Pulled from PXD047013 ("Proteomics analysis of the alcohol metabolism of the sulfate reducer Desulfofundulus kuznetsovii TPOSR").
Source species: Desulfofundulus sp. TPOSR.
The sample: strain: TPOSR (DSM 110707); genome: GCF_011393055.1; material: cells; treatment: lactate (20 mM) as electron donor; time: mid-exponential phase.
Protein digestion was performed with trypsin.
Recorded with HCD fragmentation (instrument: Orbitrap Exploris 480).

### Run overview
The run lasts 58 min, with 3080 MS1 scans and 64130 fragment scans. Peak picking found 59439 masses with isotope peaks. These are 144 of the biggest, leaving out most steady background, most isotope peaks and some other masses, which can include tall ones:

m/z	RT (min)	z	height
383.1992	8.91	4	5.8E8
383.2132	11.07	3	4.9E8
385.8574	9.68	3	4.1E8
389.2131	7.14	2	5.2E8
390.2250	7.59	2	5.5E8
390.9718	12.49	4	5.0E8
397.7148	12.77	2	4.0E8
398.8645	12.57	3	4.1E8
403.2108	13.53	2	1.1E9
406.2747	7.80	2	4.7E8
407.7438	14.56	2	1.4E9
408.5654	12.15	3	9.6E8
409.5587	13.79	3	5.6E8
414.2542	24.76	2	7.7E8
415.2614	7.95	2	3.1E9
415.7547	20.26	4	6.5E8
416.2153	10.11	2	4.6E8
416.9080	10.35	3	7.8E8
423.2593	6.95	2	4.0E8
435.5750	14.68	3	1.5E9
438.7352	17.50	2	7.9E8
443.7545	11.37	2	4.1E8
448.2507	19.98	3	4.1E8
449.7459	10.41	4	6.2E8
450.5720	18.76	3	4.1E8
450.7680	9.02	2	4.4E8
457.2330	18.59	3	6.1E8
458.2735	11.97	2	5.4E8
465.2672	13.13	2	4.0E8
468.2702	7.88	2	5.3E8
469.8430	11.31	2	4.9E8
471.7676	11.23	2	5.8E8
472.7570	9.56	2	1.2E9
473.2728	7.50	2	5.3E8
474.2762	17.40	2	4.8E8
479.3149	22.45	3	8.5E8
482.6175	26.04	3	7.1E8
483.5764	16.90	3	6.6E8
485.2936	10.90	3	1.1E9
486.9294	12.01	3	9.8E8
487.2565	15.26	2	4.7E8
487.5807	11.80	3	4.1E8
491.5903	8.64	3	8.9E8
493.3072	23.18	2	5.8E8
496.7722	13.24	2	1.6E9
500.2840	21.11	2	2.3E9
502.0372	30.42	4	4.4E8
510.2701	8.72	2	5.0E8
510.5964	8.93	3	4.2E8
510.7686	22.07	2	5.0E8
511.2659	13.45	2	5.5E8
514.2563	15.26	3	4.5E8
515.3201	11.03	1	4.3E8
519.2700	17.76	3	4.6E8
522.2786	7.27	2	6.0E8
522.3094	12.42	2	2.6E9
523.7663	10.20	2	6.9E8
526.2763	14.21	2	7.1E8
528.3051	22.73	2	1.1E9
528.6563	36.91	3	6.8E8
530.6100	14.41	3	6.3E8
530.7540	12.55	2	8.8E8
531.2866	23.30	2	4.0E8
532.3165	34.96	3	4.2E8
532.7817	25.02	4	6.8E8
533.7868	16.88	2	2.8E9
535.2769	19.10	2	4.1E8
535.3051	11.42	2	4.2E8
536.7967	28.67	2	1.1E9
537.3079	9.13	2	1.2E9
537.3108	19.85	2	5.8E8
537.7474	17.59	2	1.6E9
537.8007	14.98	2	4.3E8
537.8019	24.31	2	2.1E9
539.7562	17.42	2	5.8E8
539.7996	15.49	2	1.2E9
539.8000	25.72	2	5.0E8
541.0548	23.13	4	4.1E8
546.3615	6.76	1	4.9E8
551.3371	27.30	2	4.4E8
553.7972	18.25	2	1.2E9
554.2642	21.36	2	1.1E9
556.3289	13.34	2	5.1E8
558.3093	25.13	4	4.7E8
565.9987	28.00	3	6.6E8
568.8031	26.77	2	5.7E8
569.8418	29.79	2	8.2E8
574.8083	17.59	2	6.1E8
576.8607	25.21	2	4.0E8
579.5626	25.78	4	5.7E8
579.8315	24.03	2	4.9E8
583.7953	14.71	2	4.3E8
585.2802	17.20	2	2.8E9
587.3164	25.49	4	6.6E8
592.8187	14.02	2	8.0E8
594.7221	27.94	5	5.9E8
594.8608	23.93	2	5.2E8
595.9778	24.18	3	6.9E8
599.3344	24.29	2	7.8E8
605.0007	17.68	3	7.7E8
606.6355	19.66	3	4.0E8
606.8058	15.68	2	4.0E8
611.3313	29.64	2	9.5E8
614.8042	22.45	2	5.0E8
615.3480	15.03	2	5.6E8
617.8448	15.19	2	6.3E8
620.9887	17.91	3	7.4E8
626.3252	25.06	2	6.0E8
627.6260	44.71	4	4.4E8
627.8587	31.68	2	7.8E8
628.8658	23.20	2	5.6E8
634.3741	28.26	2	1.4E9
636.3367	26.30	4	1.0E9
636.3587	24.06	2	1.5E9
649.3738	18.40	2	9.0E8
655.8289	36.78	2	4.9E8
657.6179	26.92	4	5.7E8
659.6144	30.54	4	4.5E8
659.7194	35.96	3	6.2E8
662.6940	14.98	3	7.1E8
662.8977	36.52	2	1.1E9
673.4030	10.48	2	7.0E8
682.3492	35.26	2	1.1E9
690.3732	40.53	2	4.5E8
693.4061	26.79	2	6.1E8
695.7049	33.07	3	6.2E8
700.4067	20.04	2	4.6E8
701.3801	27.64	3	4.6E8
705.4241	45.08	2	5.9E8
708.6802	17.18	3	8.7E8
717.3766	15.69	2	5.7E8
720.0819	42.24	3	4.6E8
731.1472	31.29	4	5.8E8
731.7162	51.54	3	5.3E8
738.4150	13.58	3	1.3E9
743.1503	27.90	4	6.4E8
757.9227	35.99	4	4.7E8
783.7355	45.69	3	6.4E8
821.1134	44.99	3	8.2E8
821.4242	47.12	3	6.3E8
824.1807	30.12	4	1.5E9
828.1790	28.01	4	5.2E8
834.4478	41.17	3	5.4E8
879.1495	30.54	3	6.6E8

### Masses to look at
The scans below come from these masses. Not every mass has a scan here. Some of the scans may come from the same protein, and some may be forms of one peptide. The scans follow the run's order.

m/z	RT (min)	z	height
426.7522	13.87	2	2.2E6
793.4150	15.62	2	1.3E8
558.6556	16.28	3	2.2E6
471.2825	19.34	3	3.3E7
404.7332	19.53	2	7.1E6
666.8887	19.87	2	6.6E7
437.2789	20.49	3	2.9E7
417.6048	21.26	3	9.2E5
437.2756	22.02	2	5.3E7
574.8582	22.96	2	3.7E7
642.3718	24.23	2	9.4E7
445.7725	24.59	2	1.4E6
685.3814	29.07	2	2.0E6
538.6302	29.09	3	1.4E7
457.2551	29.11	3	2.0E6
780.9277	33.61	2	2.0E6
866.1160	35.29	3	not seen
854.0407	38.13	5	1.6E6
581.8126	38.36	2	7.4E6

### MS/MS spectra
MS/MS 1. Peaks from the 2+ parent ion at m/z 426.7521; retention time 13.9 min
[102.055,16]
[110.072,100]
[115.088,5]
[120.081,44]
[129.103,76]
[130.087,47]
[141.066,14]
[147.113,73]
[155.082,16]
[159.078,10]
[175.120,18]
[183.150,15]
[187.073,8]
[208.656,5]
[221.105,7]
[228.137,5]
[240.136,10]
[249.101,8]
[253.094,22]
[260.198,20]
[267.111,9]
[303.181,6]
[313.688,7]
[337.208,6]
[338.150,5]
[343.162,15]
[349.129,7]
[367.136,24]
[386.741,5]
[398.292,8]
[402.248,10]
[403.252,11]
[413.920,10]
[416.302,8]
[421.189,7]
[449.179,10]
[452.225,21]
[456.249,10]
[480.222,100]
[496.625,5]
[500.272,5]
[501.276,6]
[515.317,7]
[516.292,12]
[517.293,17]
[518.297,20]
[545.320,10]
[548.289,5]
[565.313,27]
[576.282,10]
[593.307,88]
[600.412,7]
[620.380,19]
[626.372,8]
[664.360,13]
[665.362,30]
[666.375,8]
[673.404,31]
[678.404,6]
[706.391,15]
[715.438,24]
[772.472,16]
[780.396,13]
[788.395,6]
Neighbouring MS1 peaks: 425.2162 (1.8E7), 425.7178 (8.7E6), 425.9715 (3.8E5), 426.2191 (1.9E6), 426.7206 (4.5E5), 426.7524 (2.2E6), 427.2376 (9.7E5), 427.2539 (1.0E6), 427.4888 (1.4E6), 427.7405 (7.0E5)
Sequence: HDNLLIK 0.99
Annotated peaks:
ion	m/z
y1	147.113
y2	260.198
y5	600.412
y6	715.438
b2	253.094
b3	367.136
b4	480.222
b5	593.307
b6	706.391
y1-H2O	129.103
y1-NH3	130.087
b3-H2O	349.129
b5-NH3	576.282
a4	452.225
a5	565.313
int(NL)	228.137
int(DNL)	343.162
int(DNLL)	456.249
imm. H	110.072

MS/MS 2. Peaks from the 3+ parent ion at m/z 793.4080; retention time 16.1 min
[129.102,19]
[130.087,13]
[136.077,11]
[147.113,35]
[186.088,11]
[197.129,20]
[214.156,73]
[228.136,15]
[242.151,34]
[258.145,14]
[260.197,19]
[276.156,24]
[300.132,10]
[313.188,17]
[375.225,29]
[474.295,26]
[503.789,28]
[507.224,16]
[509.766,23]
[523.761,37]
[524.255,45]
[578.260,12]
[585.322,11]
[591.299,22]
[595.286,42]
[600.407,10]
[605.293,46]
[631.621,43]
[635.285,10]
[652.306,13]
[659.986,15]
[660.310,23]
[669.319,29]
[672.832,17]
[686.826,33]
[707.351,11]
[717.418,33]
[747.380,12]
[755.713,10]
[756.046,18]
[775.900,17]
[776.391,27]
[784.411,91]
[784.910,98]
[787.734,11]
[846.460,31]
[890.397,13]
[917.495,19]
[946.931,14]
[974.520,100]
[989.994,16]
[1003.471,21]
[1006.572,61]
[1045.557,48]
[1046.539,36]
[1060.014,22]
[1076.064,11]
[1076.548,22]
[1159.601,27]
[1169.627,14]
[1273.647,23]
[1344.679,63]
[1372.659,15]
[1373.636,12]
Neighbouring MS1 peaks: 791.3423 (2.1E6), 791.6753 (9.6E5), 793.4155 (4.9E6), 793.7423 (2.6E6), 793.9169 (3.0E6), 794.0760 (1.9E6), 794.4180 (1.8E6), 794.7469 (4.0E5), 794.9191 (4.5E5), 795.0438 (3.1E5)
Compared with scan 1, the neutral mass is about 1525.71 Da heavier. Recurring here: that scan's y1, y2 and y5.
Sequence: INATHDRTHYYPGHDNLLIK 0.99
Annotated peaks:
ion	m/z
y1	147.113
y2	260.197
y5	600.407
y9	1006.572
y9(2+)	503.789
y10	1169.627
y10(2+)	585.322
y16(2+)	989.994
y19(3+)	755.713
b2	228.136
b6	652.306
b9(2+)	523.761
b10(2+)	605.293
b11(2+)	686.826
b16(2+)	946.931
b17(2+)	1003.471
b18(2+)	1060.014
y1-H2O	129.102
y1-NH3	130.087
b6-NH3	635.285
p-NH3(3+)	787.734
imm. Y	136.077
y19(3+)+i	756.046

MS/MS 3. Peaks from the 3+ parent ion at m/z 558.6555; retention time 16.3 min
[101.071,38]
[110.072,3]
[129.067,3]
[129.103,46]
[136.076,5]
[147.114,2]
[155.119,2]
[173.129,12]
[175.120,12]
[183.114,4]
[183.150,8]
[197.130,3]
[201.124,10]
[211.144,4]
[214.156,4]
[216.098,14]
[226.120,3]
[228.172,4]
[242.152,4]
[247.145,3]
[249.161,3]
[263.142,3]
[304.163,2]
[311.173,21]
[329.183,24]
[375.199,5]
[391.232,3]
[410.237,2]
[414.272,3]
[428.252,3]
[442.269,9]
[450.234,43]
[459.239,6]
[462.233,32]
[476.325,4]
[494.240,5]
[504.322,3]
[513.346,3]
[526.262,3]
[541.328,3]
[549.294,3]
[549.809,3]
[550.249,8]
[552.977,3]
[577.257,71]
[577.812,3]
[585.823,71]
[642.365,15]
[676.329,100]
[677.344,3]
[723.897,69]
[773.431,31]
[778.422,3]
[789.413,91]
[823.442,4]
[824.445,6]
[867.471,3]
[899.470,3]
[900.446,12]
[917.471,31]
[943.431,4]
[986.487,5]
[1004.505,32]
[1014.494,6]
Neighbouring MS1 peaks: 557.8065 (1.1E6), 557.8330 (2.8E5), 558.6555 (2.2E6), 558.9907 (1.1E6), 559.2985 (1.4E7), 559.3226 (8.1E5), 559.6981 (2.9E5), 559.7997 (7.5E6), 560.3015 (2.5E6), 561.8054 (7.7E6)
Sequence: KVYIPLASTANRQGR 0.90
Annotated peaks:
ion	m/z
y1	175.120
y11(2+)	585.823
y12(2+)	642.365
y13(2+)	723.897
y14(2+)	773.431
b2	228.172
b3	391.232
b4	504.322
b2-NH3	211.144
b8-NH3(2+)	428.252
a4	476.325
p-NH3(3+)	552.977
imm. Q	101.071
imm. Y	136.076

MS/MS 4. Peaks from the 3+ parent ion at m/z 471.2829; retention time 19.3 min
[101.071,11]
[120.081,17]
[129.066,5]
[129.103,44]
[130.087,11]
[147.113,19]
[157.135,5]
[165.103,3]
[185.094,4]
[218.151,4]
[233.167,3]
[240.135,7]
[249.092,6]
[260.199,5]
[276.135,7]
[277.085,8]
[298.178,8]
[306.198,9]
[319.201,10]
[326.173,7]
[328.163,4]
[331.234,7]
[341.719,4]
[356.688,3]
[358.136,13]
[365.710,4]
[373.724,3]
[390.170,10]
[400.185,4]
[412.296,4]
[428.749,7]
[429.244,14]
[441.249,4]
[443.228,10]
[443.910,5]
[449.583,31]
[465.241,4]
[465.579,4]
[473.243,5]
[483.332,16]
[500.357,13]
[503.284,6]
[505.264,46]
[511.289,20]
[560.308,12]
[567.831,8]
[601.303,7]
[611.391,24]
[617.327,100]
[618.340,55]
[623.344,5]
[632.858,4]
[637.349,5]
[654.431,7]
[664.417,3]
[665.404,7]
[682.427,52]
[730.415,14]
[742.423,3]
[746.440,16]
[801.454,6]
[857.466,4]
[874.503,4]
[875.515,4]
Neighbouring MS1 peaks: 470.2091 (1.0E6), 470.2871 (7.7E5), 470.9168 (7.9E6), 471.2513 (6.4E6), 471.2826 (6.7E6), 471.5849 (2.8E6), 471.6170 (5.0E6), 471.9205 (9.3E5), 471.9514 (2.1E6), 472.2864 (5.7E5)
Sequence: KLLGAQAIGGGDAIK 0.99
Annotated peaks:
ion	m/z
y1	147.113
y2	260.199
y3	331.234
y5	503.284
y6	560.308
y7	617.327
y8	730.415
y8(2+)	365.710
y9	801.454
b4	412.296
b5	483.332
b6	611.391
b6(2+)	306.198
b7	682.427
b7(2+)	341.719
y1-H2O	129.103
y1-NH3	130.087
b5-H2O(2+)	233.167
b7-H2O	664.417
b7-NH3	665.404
a7	654.431
int(GAQA)	328.163
imm. Q	101.071

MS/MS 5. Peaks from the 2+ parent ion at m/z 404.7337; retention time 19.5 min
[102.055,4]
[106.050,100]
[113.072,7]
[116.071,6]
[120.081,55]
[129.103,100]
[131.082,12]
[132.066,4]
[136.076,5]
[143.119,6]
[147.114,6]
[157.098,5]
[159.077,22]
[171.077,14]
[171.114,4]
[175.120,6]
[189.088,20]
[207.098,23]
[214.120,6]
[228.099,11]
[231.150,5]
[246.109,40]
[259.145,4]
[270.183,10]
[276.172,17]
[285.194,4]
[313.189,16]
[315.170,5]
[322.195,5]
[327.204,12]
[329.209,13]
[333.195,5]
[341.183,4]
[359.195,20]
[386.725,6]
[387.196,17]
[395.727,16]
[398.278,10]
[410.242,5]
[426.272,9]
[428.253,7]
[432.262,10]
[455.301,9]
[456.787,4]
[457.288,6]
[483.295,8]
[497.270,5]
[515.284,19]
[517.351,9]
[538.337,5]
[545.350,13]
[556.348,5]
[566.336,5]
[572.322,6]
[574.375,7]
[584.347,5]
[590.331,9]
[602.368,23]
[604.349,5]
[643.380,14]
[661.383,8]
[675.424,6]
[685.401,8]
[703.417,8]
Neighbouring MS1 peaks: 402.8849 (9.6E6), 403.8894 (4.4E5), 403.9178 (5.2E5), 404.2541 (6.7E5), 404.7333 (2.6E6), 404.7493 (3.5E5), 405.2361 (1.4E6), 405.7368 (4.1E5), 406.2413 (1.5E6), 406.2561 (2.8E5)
Sequence: FKGVLGTS 0.99
Annotated peaks:
ion	m/z
y1	106.050
y2	207.098
b2	276.172
b3	333.195
b4	432.262
b5	545.350
b6	602.368
b7	703.417
y2-H2O	189.088
y3-H2O	246.109
y4-H2O	359.195
y6-H2O	515.284
y7-H2O	643.380
y7-H2O(2+)	322.195
b2-NH3	259.145
b7-H2O	685.401
a5	517.351
a6	574.375
a7	675.424
p-H2O(2+)	395.727
int(GV-CO)	129.103
int(GT-CO)	131.082
int(LG-CO)	143.119
int(GV)	157.098
int(GT)	159.077
int(LG)	171.114
int(GVL)	270.183
int(KGV)	285.194
int(GVLG)	327.204
int(KGVL)	398.278
imm. F	120.081

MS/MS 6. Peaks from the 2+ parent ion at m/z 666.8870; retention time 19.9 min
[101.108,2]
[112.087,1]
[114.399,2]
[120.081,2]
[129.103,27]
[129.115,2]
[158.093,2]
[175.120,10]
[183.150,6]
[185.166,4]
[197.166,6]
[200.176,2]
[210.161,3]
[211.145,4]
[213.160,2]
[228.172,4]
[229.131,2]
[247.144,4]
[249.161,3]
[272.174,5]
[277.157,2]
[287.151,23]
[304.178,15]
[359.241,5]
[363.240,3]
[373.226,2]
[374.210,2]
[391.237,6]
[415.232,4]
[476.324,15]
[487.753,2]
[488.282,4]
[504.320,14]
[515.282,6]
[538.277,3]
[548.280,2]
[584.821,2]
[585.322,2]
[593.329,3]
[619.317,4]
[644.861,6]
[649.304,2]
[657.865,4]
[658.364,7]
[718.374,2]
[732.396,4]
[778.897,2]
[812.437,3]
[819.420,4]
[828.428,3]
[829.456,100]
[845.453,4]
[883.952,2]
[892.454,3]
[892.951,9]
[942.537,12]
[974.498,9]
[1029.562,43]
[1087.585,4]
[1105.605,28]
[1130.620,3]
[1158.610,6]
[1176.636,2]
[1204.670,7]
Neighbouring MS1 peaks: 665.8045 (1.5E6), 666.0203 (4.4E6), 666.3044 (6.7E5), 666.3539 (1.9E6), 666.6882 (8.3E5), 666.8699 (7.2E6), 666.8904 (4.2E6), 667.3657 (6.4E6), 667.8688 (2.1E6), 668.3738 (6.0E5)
Compared with scan 3, this peptide measures about 341.19 Da lighter. Recurring here: scan 3's b2, b3, b4 and y1. Moved by the same mass, divided by the ion's charge: that scan's y11(2+) to 415.232 (y8(2+) here).
Sequence: KVYIPLASTANR 0.99
Annotated peaks:
ion	m/z
y1	175.120
y5	548.280
y6	619.317
y7	732.396
y8	829.456
y8(2+)	415.232
y9	942.537
y10	1105.605
y11	1204.670
b2	228.172
b3	391.237
b4	504.320
y1-NH3	158.093
y8-NH3	812.437
y10-H2O	1087.585
b2-H2O	210.161
b2-NH3	211.145
b3-H2O	373.226
b3-NH3	374.210
a1	101.108
a2	200.176
a3	363.240
a4	476.324
int(YI-CO)	249.161
int(YI)	277.157
imm. R-NH3	112.087
imm. R	129.115
Further peaks fit a co-eluting peptide: FRPLTTEEIAR/2 at m/z 666.87, with b2 304.178, y3 359.241, y4 488.282, y6 718.374, y7 819.420, b7 845.453, b8 974.498, y9 1029.562

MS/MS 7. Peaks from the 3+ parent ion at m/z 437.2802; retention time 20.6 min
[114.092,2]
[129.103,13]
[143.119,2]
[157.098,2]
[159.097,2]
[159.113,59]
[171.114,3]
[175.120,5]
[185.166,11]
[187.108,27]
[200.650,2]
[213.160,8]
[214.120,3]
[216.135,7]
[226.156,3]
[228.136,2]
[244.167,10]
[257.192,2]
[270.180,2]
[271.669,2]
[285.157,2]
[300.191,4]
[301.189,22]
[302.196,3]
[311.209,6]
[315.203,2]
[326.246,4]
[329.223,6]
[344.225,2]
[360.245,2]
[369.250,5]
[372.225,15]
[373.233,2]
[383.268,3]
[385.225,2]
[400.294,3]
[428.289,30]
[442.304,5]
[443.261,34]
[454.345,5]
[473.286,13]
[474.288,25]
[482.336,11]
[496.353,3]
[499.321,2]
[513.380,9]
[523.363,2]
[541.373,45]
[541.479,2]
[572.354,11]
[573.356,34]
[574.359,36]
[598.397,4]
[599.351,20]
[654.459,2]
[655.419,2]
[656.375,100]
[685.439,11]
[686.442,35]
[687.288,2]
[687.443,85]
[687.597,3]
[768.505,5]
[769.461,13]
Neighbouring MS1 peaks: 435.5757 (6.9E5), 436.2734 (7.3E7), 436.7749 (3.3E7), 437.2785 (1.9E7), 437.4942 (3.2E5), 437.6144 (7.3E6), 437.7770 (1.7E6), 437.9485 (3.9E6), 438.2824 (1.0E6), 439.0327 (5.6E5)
Sequence: SKIVIIGGVAAGPK 0.99
Annotated peaks:
ion	m/z
y2	244.167
y3	301.189
y4	372.225
y5	443.261
y6(2+)	271.669
y7	599.351
y8	656.375
y9	769.461
b2	216.135
b3	329.223
b4	428.289
b5	541.373
b6	654.459
b8	768.505
y1-H2O	129.103
y2-H2O	226.156
b3-H2O	311.209
b5-H2O	523.363
b13-H2O(2+)	573.356
a4	400.294
a5	513.380
p(2+)	655.419
int(IG-CO)	143.119
int(GV)	157.098
int(IG)	171.114
int(IV-CO)	185.166
int(IV)	213.160
int(GGV)	214.120
int(IGG)	228.136
int(GGVA)	285.157
int(IVI)	326.246
int(VIIG)	383.268

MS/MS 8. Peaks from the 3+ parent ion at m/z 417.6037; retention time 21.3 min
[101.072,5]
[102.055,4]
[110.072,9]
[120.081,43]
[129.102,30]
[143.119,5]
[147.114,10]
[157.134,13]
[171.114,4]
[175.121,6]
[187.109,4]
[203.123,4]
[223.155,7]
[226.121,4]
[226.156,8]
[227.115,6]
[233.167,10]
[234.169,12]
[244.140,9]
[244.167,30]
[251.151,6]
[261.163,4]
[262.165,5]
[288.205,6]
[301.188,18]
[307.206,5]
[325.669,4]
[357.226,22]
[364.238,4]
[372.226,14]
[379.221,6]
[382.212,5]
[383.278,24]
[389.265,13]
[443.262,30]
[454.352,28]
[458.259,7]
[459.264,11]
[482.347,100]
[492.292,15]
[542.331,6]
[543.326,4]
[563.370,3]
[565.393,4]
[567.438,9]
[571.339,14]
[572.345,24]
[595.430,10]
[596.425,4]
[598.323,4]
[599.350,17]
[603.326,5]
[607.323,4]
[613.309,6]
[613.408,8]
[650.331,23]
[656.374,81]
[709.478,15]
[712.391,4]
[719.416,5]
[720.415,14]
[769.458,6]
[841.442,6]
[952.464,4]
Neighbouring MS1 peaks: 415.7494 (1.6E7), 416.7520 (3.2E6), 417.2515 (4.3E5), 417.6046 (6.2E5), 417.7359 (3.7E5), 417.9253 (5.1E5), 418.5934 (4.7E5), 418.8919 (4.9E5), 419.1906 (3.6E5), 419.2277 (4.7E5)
Sequence: RIVIIGGVAAGPK 0.98
Annotated peaks:
ion	m/z
y1	147.114
y2	244.167
y3	301.188
y4	372.226
y5	443.262
y6	542.331
y7	599.350
y8	656.374
y9	769.458
b4	482.347
b5	595.430
b7	709.478
y1-H2O	129.102
y2-H2O	226.156
b4-NH3(2+)	233.167
a4	454.352
a5	567.438
int(IG-CO)	143.119
int(IG)	171.114
int(AGP)	226.121

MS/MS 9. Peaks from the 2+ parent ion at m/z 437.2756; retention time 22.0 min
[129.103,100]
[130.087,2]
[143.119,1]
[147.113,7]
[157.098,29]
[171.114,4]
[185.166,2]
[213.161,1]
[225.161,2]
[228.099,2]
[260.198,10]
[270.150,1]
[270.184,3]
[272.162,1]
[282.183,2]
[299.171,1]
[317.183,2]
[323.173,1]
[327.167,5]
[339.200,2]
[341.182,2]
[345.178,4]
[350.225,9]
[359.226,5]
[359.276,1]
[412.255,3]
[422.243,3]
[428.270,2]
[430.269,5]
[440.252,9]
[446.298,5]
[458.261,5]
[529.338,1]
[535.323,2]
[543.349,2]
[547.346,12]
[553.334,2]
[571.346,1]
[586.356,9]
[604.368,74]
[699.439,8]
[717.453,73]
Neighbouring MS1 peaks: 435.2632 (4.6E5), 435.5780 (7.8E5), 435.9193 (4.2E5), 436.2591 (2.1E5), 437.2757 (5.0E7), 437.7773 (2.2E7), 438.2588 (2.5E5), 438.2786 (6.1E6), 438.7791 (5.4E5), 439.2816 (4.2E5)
Sequence: GVLGTSVLK 0.99
Annotated peaks:
ion	m/z
y1	147.113
y2	260.198
y4	446.298
y5	547.346
y6	604.368
y7	717.453
y7(2+)	359.226
b2	157.098
b3	270.184
y1-NH3	130.087
y5-H2O	529.338
y6-H2O	586.356
y7-H2O	699.439
y7-H2O(2+)	350.225
a2	129.103
p-H2O(2+)	428.270
int(LG-CO)	143.119
int(LG)	171.114
int(VL-CO)	185.166
int(VL)	213.161
int(LGT)	272.162
int(GTSV)	345.178

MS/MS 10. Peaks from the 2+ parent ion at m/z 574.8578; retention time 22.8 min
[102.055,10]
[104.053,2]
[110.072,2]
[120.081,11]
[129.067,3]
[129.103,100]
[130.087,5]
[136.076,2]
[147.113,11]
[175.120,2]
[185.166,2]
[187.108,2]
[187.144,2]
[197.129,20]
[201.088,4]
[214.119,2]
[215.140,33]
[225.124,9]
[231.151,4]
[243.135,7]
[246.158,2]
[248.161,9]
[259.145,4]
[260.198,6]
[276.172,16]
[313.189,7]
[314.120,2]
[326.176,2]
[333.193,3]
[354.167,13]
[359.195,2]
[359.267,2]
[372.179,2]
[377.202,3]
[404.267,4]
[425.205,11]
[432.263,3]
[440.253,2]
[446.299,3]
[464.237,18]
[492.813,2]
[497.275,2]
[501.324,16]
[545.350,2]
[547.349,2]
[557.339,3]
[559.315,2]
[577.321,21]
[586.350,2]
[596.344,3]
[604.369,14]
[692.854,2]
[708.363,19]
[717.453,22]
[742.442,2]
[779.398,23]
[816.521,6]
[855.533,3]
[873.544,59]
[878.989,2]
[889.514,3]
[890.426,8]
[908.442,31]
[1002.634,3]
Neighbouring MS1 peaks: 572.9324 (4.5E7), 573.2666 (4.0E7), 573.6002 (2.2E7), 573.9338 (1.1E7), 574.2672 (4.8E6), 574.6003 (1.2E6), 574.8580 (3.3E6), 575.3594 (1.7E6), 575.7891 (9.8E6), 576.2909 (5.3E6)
Against scan 9, the neutral mass is about 275.16 Da heavier. The peaks in common include that scan's y1, y2, y4, y5, y6 and y7. Moved by the same mass: that scan's b2 to 432.263 (b4 here), b3 to 545.350 (b5 here).
Sequence: FKGVLGTSVLK 0.99
Annotated peaks:
ion	m/z
y1	147.113
y2	260.198
y3	359.267
y4	446.299
y5	547.349
y6	604.369
y7	717.453
y8	816.521
y9	873.544
y10(2+)	501.324
b2	276.172
b3	333.193
b4	432.263
b5	545.350
b9	889.514
y1-H2O	129.103
y1-NH3	130.087
y9-H2O	855.533
y10-NH3(2+)	492.813
b2-NH3	259.145
a4	404.267
int(LGTS)	359.195
imm. F	120.081

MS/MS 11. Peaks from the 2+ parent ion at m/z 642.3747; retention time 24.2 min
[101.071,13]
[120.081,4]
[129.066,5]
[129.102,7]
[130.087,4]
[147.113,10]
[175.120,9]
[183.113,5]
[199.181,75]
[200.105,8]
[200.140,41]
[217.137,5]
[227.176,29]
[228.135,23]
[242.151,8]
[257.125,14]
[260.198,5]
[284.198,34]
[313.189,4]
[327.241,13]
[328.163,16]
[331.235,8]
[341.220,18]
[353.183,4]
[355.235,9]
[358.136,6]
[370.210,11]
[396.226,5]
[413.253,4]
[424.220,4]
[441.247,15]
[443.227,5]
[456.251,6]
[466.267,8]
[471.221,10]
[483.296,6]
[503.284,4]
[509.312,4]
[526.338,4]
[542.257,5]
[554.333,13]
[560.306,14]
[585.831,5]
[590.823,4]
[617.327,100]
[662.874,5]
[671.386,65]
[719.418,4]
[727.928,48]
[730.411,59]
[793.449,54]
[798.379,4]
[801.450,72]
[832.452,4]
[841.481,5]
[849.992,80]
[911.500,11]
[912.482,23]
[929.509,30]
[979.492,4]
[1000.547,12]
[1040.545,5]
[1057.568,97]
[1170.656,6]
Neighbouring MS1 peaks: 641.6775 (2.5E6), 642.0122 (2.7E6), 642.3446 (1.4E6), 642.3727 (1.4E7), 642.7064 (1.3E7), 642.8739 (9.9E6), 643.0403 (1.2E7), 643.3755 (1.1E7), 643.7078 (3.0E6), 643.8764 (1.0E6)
Against scan 4, the neutral mass is about 128.09 Da lighter. Shared peaks include scan 4's y1, y2, y3, y5, y6, y7, y8 and y9. Moved by the same mass: scan 4's b4 to 284.198 (b3 here), b5 to 355.235 (b4 here), b6 to 483.296 (b5 here), b7 to 554.333 (b6 here).
Sequence: LLGAQAIGGGDAIK 0.99
Annotated peaks:
ion	m/z
y1	147.113
y2	260.198
y3	331.235
y5	503.284
y6	560.306
y7	617.327
y8	730.411
y9	801.450
y10	929.509
y11	1000.547
y12	1057.568
y13	1170.656
y13(2+)	585.831
b2	227.176
b3	284.198
b4	355.235
b5	483.296
b6	554.333
y1-H2O	129.102
y1-NH3	130.087
y10-H2O	911.500
y10-NH3	912.482
y10-H2O(2+)	456.251
y12-NH3	1040.545
b5-NH3	466.267
a2	199.181
a4	327.241
a6	526.338
int(GA)	129.066
int(AQ)	200.105
int(IGG)	228.135
int(LGA)	242.151
int(GAQ)	257.125
int(QAI)	313.189
int(GAQA)	328.163
int(LGAQ)	370.210
imm. Q	101.071

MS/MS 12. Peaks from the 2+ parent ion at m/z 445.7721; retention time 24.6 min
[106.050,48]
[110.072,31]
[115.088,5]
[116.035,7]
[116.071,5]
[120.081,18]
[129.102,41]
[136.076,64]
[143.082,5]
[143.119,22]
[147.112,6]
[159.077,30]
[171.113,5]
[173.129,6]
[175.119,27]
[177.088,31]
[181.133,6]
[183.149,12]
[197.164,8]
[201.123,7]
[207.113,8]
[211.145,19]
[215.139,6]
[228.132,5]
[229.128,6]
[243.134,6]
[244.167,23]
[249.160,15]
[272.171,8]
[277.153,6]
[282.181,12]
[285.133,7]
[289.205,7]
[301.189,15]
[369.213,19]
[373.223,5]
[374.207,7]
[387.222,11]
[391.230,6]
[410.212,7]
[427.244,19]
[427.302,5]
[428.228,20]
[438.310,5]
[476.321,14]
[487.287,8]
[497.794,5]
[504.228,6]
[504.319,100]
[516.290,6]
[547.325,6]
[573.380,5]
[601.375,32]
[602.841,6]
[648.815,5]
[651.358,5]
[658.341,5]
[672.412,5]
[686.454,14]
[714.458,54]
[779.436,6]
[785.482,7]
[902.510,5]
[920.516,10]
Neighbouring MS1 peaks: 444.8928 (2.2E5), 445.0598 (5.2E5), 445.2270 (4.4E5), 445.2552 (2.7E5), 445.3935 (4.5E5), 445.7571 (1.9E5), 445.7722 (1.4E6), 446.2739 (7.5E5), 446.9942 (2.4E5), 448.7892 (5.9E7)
Relative to scan 6, this peptide measures about 442.23 Da lighter. Shared peaks include that scan's b3 and b4. Shifted by that mass: that scan's y5 to 106.050 (y1 here), y6 to 177.088 (y2 here), y8 to 387.222 (y4 here).
Sequence: KVYIPLAS 0.98
Annotated peaks:
ion	m/z
y1	106.050
y2	177.088
y4	387.222
b3	391.230
b4	504.319
b5	601.375
b5(2+)	301.189
b6	714.458
b7	785.482
y2-H2O	159.077
y4-H2O	369.213
b2-NH3	211.145
b3-H2O	373.223
b3-NH3	374.207
b4-NH3	487.287
a4	476.321
a5	573.380
int(YI-CO)	249.160
int(YI)	277.153
int(PLA)	282.181
imm. Y	136.076

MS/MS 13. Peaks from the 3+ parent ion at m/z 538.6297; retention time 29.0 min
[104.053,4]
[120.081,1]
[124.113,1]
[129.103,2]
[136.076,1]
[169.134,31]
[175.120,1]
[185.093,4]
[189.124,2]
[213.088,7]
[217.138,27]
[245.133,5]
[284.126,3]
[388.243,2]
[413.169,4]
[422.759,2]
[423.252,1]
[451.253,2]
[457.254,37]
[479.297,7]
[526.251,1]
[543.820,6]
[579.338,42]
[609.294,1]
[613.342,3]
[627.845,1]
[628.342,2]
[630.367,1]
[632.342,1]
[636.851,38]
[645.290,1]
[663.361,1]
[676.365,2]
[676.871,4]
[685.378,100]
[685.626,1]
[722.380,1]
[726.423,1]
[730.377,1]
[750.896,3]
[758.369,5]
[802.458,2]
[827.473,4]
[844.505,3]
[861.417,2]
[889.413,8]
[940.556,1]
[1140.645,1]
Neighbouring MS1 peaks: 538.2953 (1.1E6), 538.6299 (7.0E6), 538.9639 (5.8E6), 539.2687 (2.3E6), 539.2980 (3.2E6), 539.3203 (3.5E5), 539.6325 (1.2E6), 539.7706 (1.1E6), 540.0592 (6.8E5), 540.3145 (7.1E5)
Sequence: LMPDAEITIIERGR 0.99
Annotated peaks:
ion	m/z
y1	175.120
y3	388.243
y5	630.367
y7	844.505
y7(2+)	422.759
y8(2+)	479.297
y9(2+)	543.820
y10(2+)	579.338
y11(2+)	636.851
y12(2+)	685.378
y12(3+)	457.254
y13(2+)	750.896
b2	245.133
y5-NH3	613.342
y6-NH3	726.423
y7-NH3	827.473
y8-NH3	940.556
y10-NH3	1140.645
y11-H2O(2+)	627.845
y11-NH3(2+)	628.342
y12-NH3(2+)	676.871
a2	217.138
int(PD-CO)	185.093
int(PD)	213.088
int(PDA)	284.126
int(PDAE)	413.169
int(PDAEI)	526.251
imm. M	104.053

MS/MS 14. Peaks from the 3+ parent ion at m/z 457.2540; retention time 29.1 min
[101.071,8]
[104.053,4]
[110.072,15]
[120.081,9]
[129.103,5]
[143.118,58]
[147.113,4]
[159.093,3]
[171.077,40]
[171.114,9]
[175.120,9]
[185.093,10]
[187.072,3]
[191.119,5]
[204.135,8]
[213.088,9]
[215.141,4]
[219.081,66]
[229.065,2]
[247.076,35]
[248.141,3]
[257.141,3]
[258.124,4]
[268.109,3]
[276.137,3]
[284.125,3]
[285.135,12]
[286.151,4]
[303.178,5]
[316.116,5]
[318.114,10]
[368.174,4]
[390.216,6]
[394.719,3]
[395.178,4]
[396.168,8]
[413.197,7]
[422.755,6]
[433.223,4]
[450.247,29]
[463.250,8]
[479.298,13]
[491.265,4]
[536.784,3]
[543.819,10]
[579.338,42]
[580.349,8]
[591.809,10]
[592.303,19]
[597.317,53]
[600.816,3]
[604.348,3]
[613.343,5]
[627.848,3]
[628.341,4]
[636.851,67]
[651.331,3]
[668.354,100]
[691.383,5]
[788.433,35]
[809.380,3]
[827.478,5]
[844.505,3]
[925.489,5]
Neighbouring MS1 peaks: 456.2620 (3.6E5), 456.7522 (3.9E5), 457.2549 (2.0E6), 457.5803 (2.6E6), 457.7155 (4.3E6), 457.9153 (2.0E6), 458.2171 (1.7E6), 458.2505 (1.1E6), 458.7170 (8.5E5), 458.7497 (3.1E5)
Compared with scan 13, the neutral mass is about 244.13 Da lighter. The two peak together, so the shorter may have broken off the longer in the ion source. Shared peaks include scan 13's y1, y7, y7(2+), y8(2+), y9(2+), y10(2+) and y11(2+).
Sequence: PDAEITIIERGR 0.99
Annotated peaks:
ion	m/z
y1	175.120
y7	844.505
y7(2+)	422.755
y8(2+)	479.298
y9(2+)	543.819
y10(2+)	579.338
y11(2+)	636.851
b2	213.088
b3	284.125
y5-NH3	613.343
y7-NH3	827.478
y11-H2O(2+)	627.848
y11-NH3(2+)	628.341
a2	185.093
int(DAE)	316.116

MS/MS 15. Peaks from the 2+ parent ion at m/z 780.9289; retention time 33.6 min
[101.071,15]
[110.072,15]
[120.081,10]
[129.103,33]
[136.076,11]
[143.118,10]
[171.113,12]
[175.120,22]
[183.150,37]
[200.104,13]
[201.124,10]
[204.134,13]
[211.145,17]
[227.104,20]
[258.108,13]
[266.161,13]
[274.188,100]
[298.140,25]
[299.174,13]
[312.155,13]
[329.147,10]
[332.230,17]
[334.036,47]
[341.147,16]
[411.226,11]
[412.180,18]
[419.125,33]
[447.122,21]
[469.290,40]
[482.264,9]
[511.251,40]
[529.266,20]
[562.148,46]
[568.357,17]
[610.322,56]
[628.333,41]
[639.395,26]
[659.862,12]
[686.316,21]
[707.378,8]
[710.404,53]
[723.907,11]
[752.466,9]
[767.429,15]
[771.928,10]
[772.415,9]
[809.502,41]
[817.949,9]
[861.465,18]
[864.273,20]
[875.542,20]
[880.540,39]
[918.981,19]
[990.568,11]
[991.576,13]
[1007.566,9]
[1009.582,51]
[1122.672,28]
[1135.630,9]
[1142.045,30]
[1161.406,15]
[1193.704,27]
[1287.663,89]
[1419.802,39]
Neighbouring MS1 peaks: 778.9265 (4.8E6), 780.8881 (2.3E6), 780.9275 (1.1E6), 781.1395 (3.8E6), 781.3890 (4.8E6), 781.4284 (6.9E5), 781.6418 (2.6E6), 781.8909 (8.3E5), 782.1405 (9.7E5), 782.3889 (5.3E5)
Sequence: not identified

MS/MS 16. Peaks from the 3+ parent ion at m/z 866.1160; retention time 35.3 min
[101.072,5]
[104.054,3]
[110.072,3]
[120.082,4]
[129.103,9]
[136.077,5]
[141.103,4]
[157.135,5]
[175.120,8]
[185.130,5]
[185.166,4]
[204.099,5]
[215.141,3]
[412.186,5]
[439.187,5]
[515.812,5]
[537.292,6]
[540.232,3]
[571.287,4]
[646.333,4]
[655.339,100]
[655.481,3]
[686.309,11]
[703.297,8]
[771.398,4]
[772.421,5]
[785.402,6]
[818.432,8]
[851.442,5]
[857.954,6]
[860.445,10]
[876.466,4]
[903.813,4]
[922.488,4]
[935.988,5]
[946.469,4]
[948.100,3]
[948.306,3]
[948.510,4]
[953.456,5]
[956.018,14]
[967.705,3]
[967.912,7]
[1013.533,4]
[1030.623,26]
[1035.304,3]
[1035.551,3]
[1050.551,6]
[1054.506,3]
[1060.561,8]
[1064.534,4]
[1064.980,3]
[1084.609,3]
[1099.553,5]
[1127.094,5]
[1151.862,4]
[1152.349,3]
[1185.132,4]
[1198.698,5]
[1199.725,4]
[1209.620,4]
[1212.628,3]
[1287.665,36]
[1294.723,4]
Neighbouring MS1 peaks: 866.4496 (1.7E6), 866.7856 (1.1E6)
Sequence: not identified

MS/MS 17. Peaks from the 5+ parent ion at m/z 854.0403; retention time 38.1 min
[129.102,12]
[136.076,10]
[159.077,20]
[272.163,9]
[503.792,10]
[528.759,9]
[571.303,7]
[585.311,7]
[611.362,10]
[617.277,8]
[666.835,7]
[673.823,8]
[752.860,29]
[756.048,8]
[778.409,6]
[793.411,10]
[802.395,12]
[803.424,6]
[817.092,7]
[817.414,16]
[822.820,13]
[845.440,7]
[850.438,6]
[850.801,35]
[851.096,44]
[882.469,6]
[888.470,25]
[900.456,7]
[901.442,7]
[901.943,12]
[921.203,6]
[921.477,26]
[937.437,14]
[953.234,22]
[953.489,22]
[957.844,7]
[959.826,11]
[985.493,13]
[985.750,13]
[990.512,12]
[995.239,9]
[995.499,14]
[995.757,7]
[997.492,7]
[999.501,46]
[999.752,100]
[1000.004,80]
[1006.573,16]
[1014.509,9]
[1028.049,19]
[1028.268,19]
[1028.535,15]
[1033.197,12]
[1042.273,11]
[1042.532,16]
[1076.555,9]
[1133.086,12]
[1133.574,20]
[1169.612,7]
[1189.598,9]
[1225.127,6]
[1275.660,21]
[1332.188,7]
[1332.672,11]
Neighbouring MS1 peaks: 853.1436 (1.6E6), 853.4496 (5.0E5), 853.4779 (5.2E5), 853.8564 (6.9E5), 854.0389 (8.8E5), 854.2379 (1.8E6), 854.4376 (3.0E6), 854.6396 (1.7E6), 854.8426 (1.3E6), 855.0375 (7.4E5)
Sequence: TGLGEQQARDLGYDVITAINATHDRTHYYPGHDNLLIK 0.90
Annotated peaks:
ion	m/z
y9	1006.573
y9(2+)	503.792
y15(2+)	921.477
y19(2+)	1133.086
y20(2+)	1189.598
y20(3+)	793.411
y21(2+)	1225.127
y21(3+)	817.092
y22(2+)	1275.660
y23(2+)	1332.188
y23(3+)	888.470
y25(3+)	959.826
y27(3+)	1033.197
b2	159.077
b3	272.163
b10(2+)	528.759
b11	1169.612
b11(2+)	585.311
b14(2+)	752.860
b15(2+)	802.395
y1-H2O	129.102
b17-H2O(2+)	900.456
p-H2O(5+)	850.438
imm. Y	136.076

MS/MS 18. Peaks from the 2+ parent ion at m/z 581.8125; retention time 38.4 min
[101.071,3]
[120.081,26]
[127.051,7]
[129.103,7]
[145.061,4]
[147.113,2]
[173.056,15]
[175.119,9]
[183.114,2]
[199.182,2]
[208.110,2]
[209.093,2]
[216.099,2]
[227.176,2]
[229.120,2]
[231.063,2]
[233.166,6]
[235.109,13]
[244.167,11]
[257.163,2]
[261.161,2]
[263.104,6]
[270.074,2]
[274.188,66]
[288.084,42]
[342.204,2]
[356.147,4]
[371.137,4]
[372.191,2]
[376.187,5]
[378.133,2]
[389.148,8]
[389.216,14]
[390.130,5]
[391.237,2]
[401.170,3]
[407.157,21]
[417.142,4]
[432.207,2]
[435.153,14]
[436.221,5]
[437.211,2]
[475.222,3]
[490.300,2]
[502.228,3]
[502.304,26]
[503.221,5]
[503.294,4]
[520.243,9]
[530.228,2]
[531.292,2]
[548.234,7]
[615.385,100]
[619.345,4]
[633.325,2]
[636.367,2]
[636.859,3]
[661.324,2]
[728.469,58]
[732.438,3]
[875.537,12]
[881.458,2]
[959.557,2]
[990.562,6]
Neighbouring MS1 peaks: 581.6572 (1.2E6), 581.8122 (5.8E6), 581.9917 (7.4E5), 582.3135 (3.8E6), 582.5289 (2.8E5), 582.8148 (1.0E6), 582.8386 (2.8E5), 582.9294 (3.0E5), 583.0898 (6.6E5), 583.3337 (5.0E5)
Sequence: GDDFILLDVR 0.99
Annotated peaks:
ion	m/z
y1	175.119
y2	274.188
y3	389.216
y4	502.304
y5	615.385
y6	728.469
y7	875.537
y8	990.562
b2	173.056
b3	288.084
b4	435.153
b5	548.234
b6	661.324
y2-NH3	257.163
y3-NH3	372.191
b3-H2O	270.074
b4-H2O	417.142
b5-H2O	530.228
a2	145.061
a4	407.157
a5	520.243
a6	633.325
int(IL-CO)	199.182
int(IL)	227.176
int(LD)	229.120
int(DD)	231.063
int(FI-CO)	233.166
int(DF-CO)	235.109
int(FI)	261.161
int(DF)	263.104
int(LLD)	342.204
int(DFI)	376.187
int(DDF)	378.133
imm. F	120.081

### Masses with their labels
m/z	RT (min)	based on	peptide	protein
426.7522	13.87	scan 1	HDNLLIK	NADPH-dependent 2,4-dienoyl-CoA reductase, sulfur reductase (A0A1M6GIJ0)
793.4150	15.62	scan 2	INATHDRTHYYPGHDNLLIK	NADPH-dependent 2,4-dienoyl-CoA reductase, sulfur reductase (A0A1M6GIJ0)
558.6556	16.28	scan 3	KVYIPLASTANRQGR	NADPH-dependent 2,4-dienoyl-CoA reductase, sulfur reductase (A0A1M6GIJ0)
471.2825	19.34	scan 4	KLLGAQAIGGGDAIK	NADPH-dependent 2,4-dienoyl-CoA reductase, sulfur reductase (A0A1M6GIJ0)
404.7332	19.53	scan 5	FKGVLGTS	NADPH-dependent 2,4-dienoyl-CoA reductase, sulfur reductase (A0A1M6GIJ0)
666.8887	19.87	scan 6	KVYIPLASTANR	NADPH-dependent 2,4-dienoyl-CoA reductase, sulfur reductase (A0A1M6GIJ0)
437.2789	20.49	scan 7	SKIVIIGGVAAGPK	a variant or close relative of NADPH-dependent 2,4-dienoyl-CoA reductase, sulfur reductase (A0A1M6GIJ0)
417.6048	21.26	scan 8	RIVIIGGVAAGPK	NADPH-dependent 2,4-dienoyl-CoA reductase, sulfur reductase (A0A1M6GIJ0)
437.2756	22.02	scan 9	GVLGTSVLK	NADPH-dependent 2,4-dienoyl-CoA reductase, sulfur reductase (A0A1M6GIJ0)
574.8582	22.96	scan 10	FKGVLGTSVLK	NADPH-dependent 2,4-dienoyl-CoA reductase, sulfur reductase (A0A1M6GIJ0)
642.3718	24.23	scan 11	LLGAQAIGGGDAIK	NADPH-dependent 2,4-dienoyl-CoA reductase, sulfur reductase (A0A1M6GIJ0)
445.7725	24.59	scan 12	KVYIPLAS	NADPH-dependent 2,4-dienoyl-CoA reductase, sulfur reductase (A0A1M6GIJ0)
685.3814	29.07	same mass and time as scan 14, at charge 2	PDAEITIIERGR	NADPH-dependent 2,4-dienoyl-CoA reductase, sulfur reductase (A0A1M6GIJ0)
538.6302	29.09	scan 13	LMPDAEITIIERGR	NADPH-dependent 2,4-dienoyl-CoA reductase, sulfur reductase (A0A1M6GIJ0)
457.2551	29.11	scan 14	PDAEITIIERGR	NADPH-dependent 2,4-dienoyl-CoA reductase, sulfur reductase (A0A1M6GIJ0)
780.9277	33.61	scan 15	no label	-
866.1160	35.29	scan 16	no label	-
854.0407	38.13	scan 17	TGLGEQQARDLGYDVITAINATHDRTHYYPGHDNLLIK	NADPH-dependent 2,4-dienoyl-CoA reductase, sulfur reductase (A0A1M6GIJ0)
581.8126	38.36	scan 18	GDDFILLDVR	NADPH-dependent 2,4-dienoyl-CoA reductase, sulfur reductase (A0A1M6GIJ0)

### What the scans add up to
- Scans 1, 2, 3, 4, 5, 6, 7, 8, 9, 10, 11, 12, 13, 14, 17 and 18: 16 peptides of NADPH-dependent 2,4-dienoyl-CoA reductase, sulfur reductase (SAMN02745219_01747, A0A1M6GIJ0, Desulfofundulus thermosubterraneus) or of its close relatives.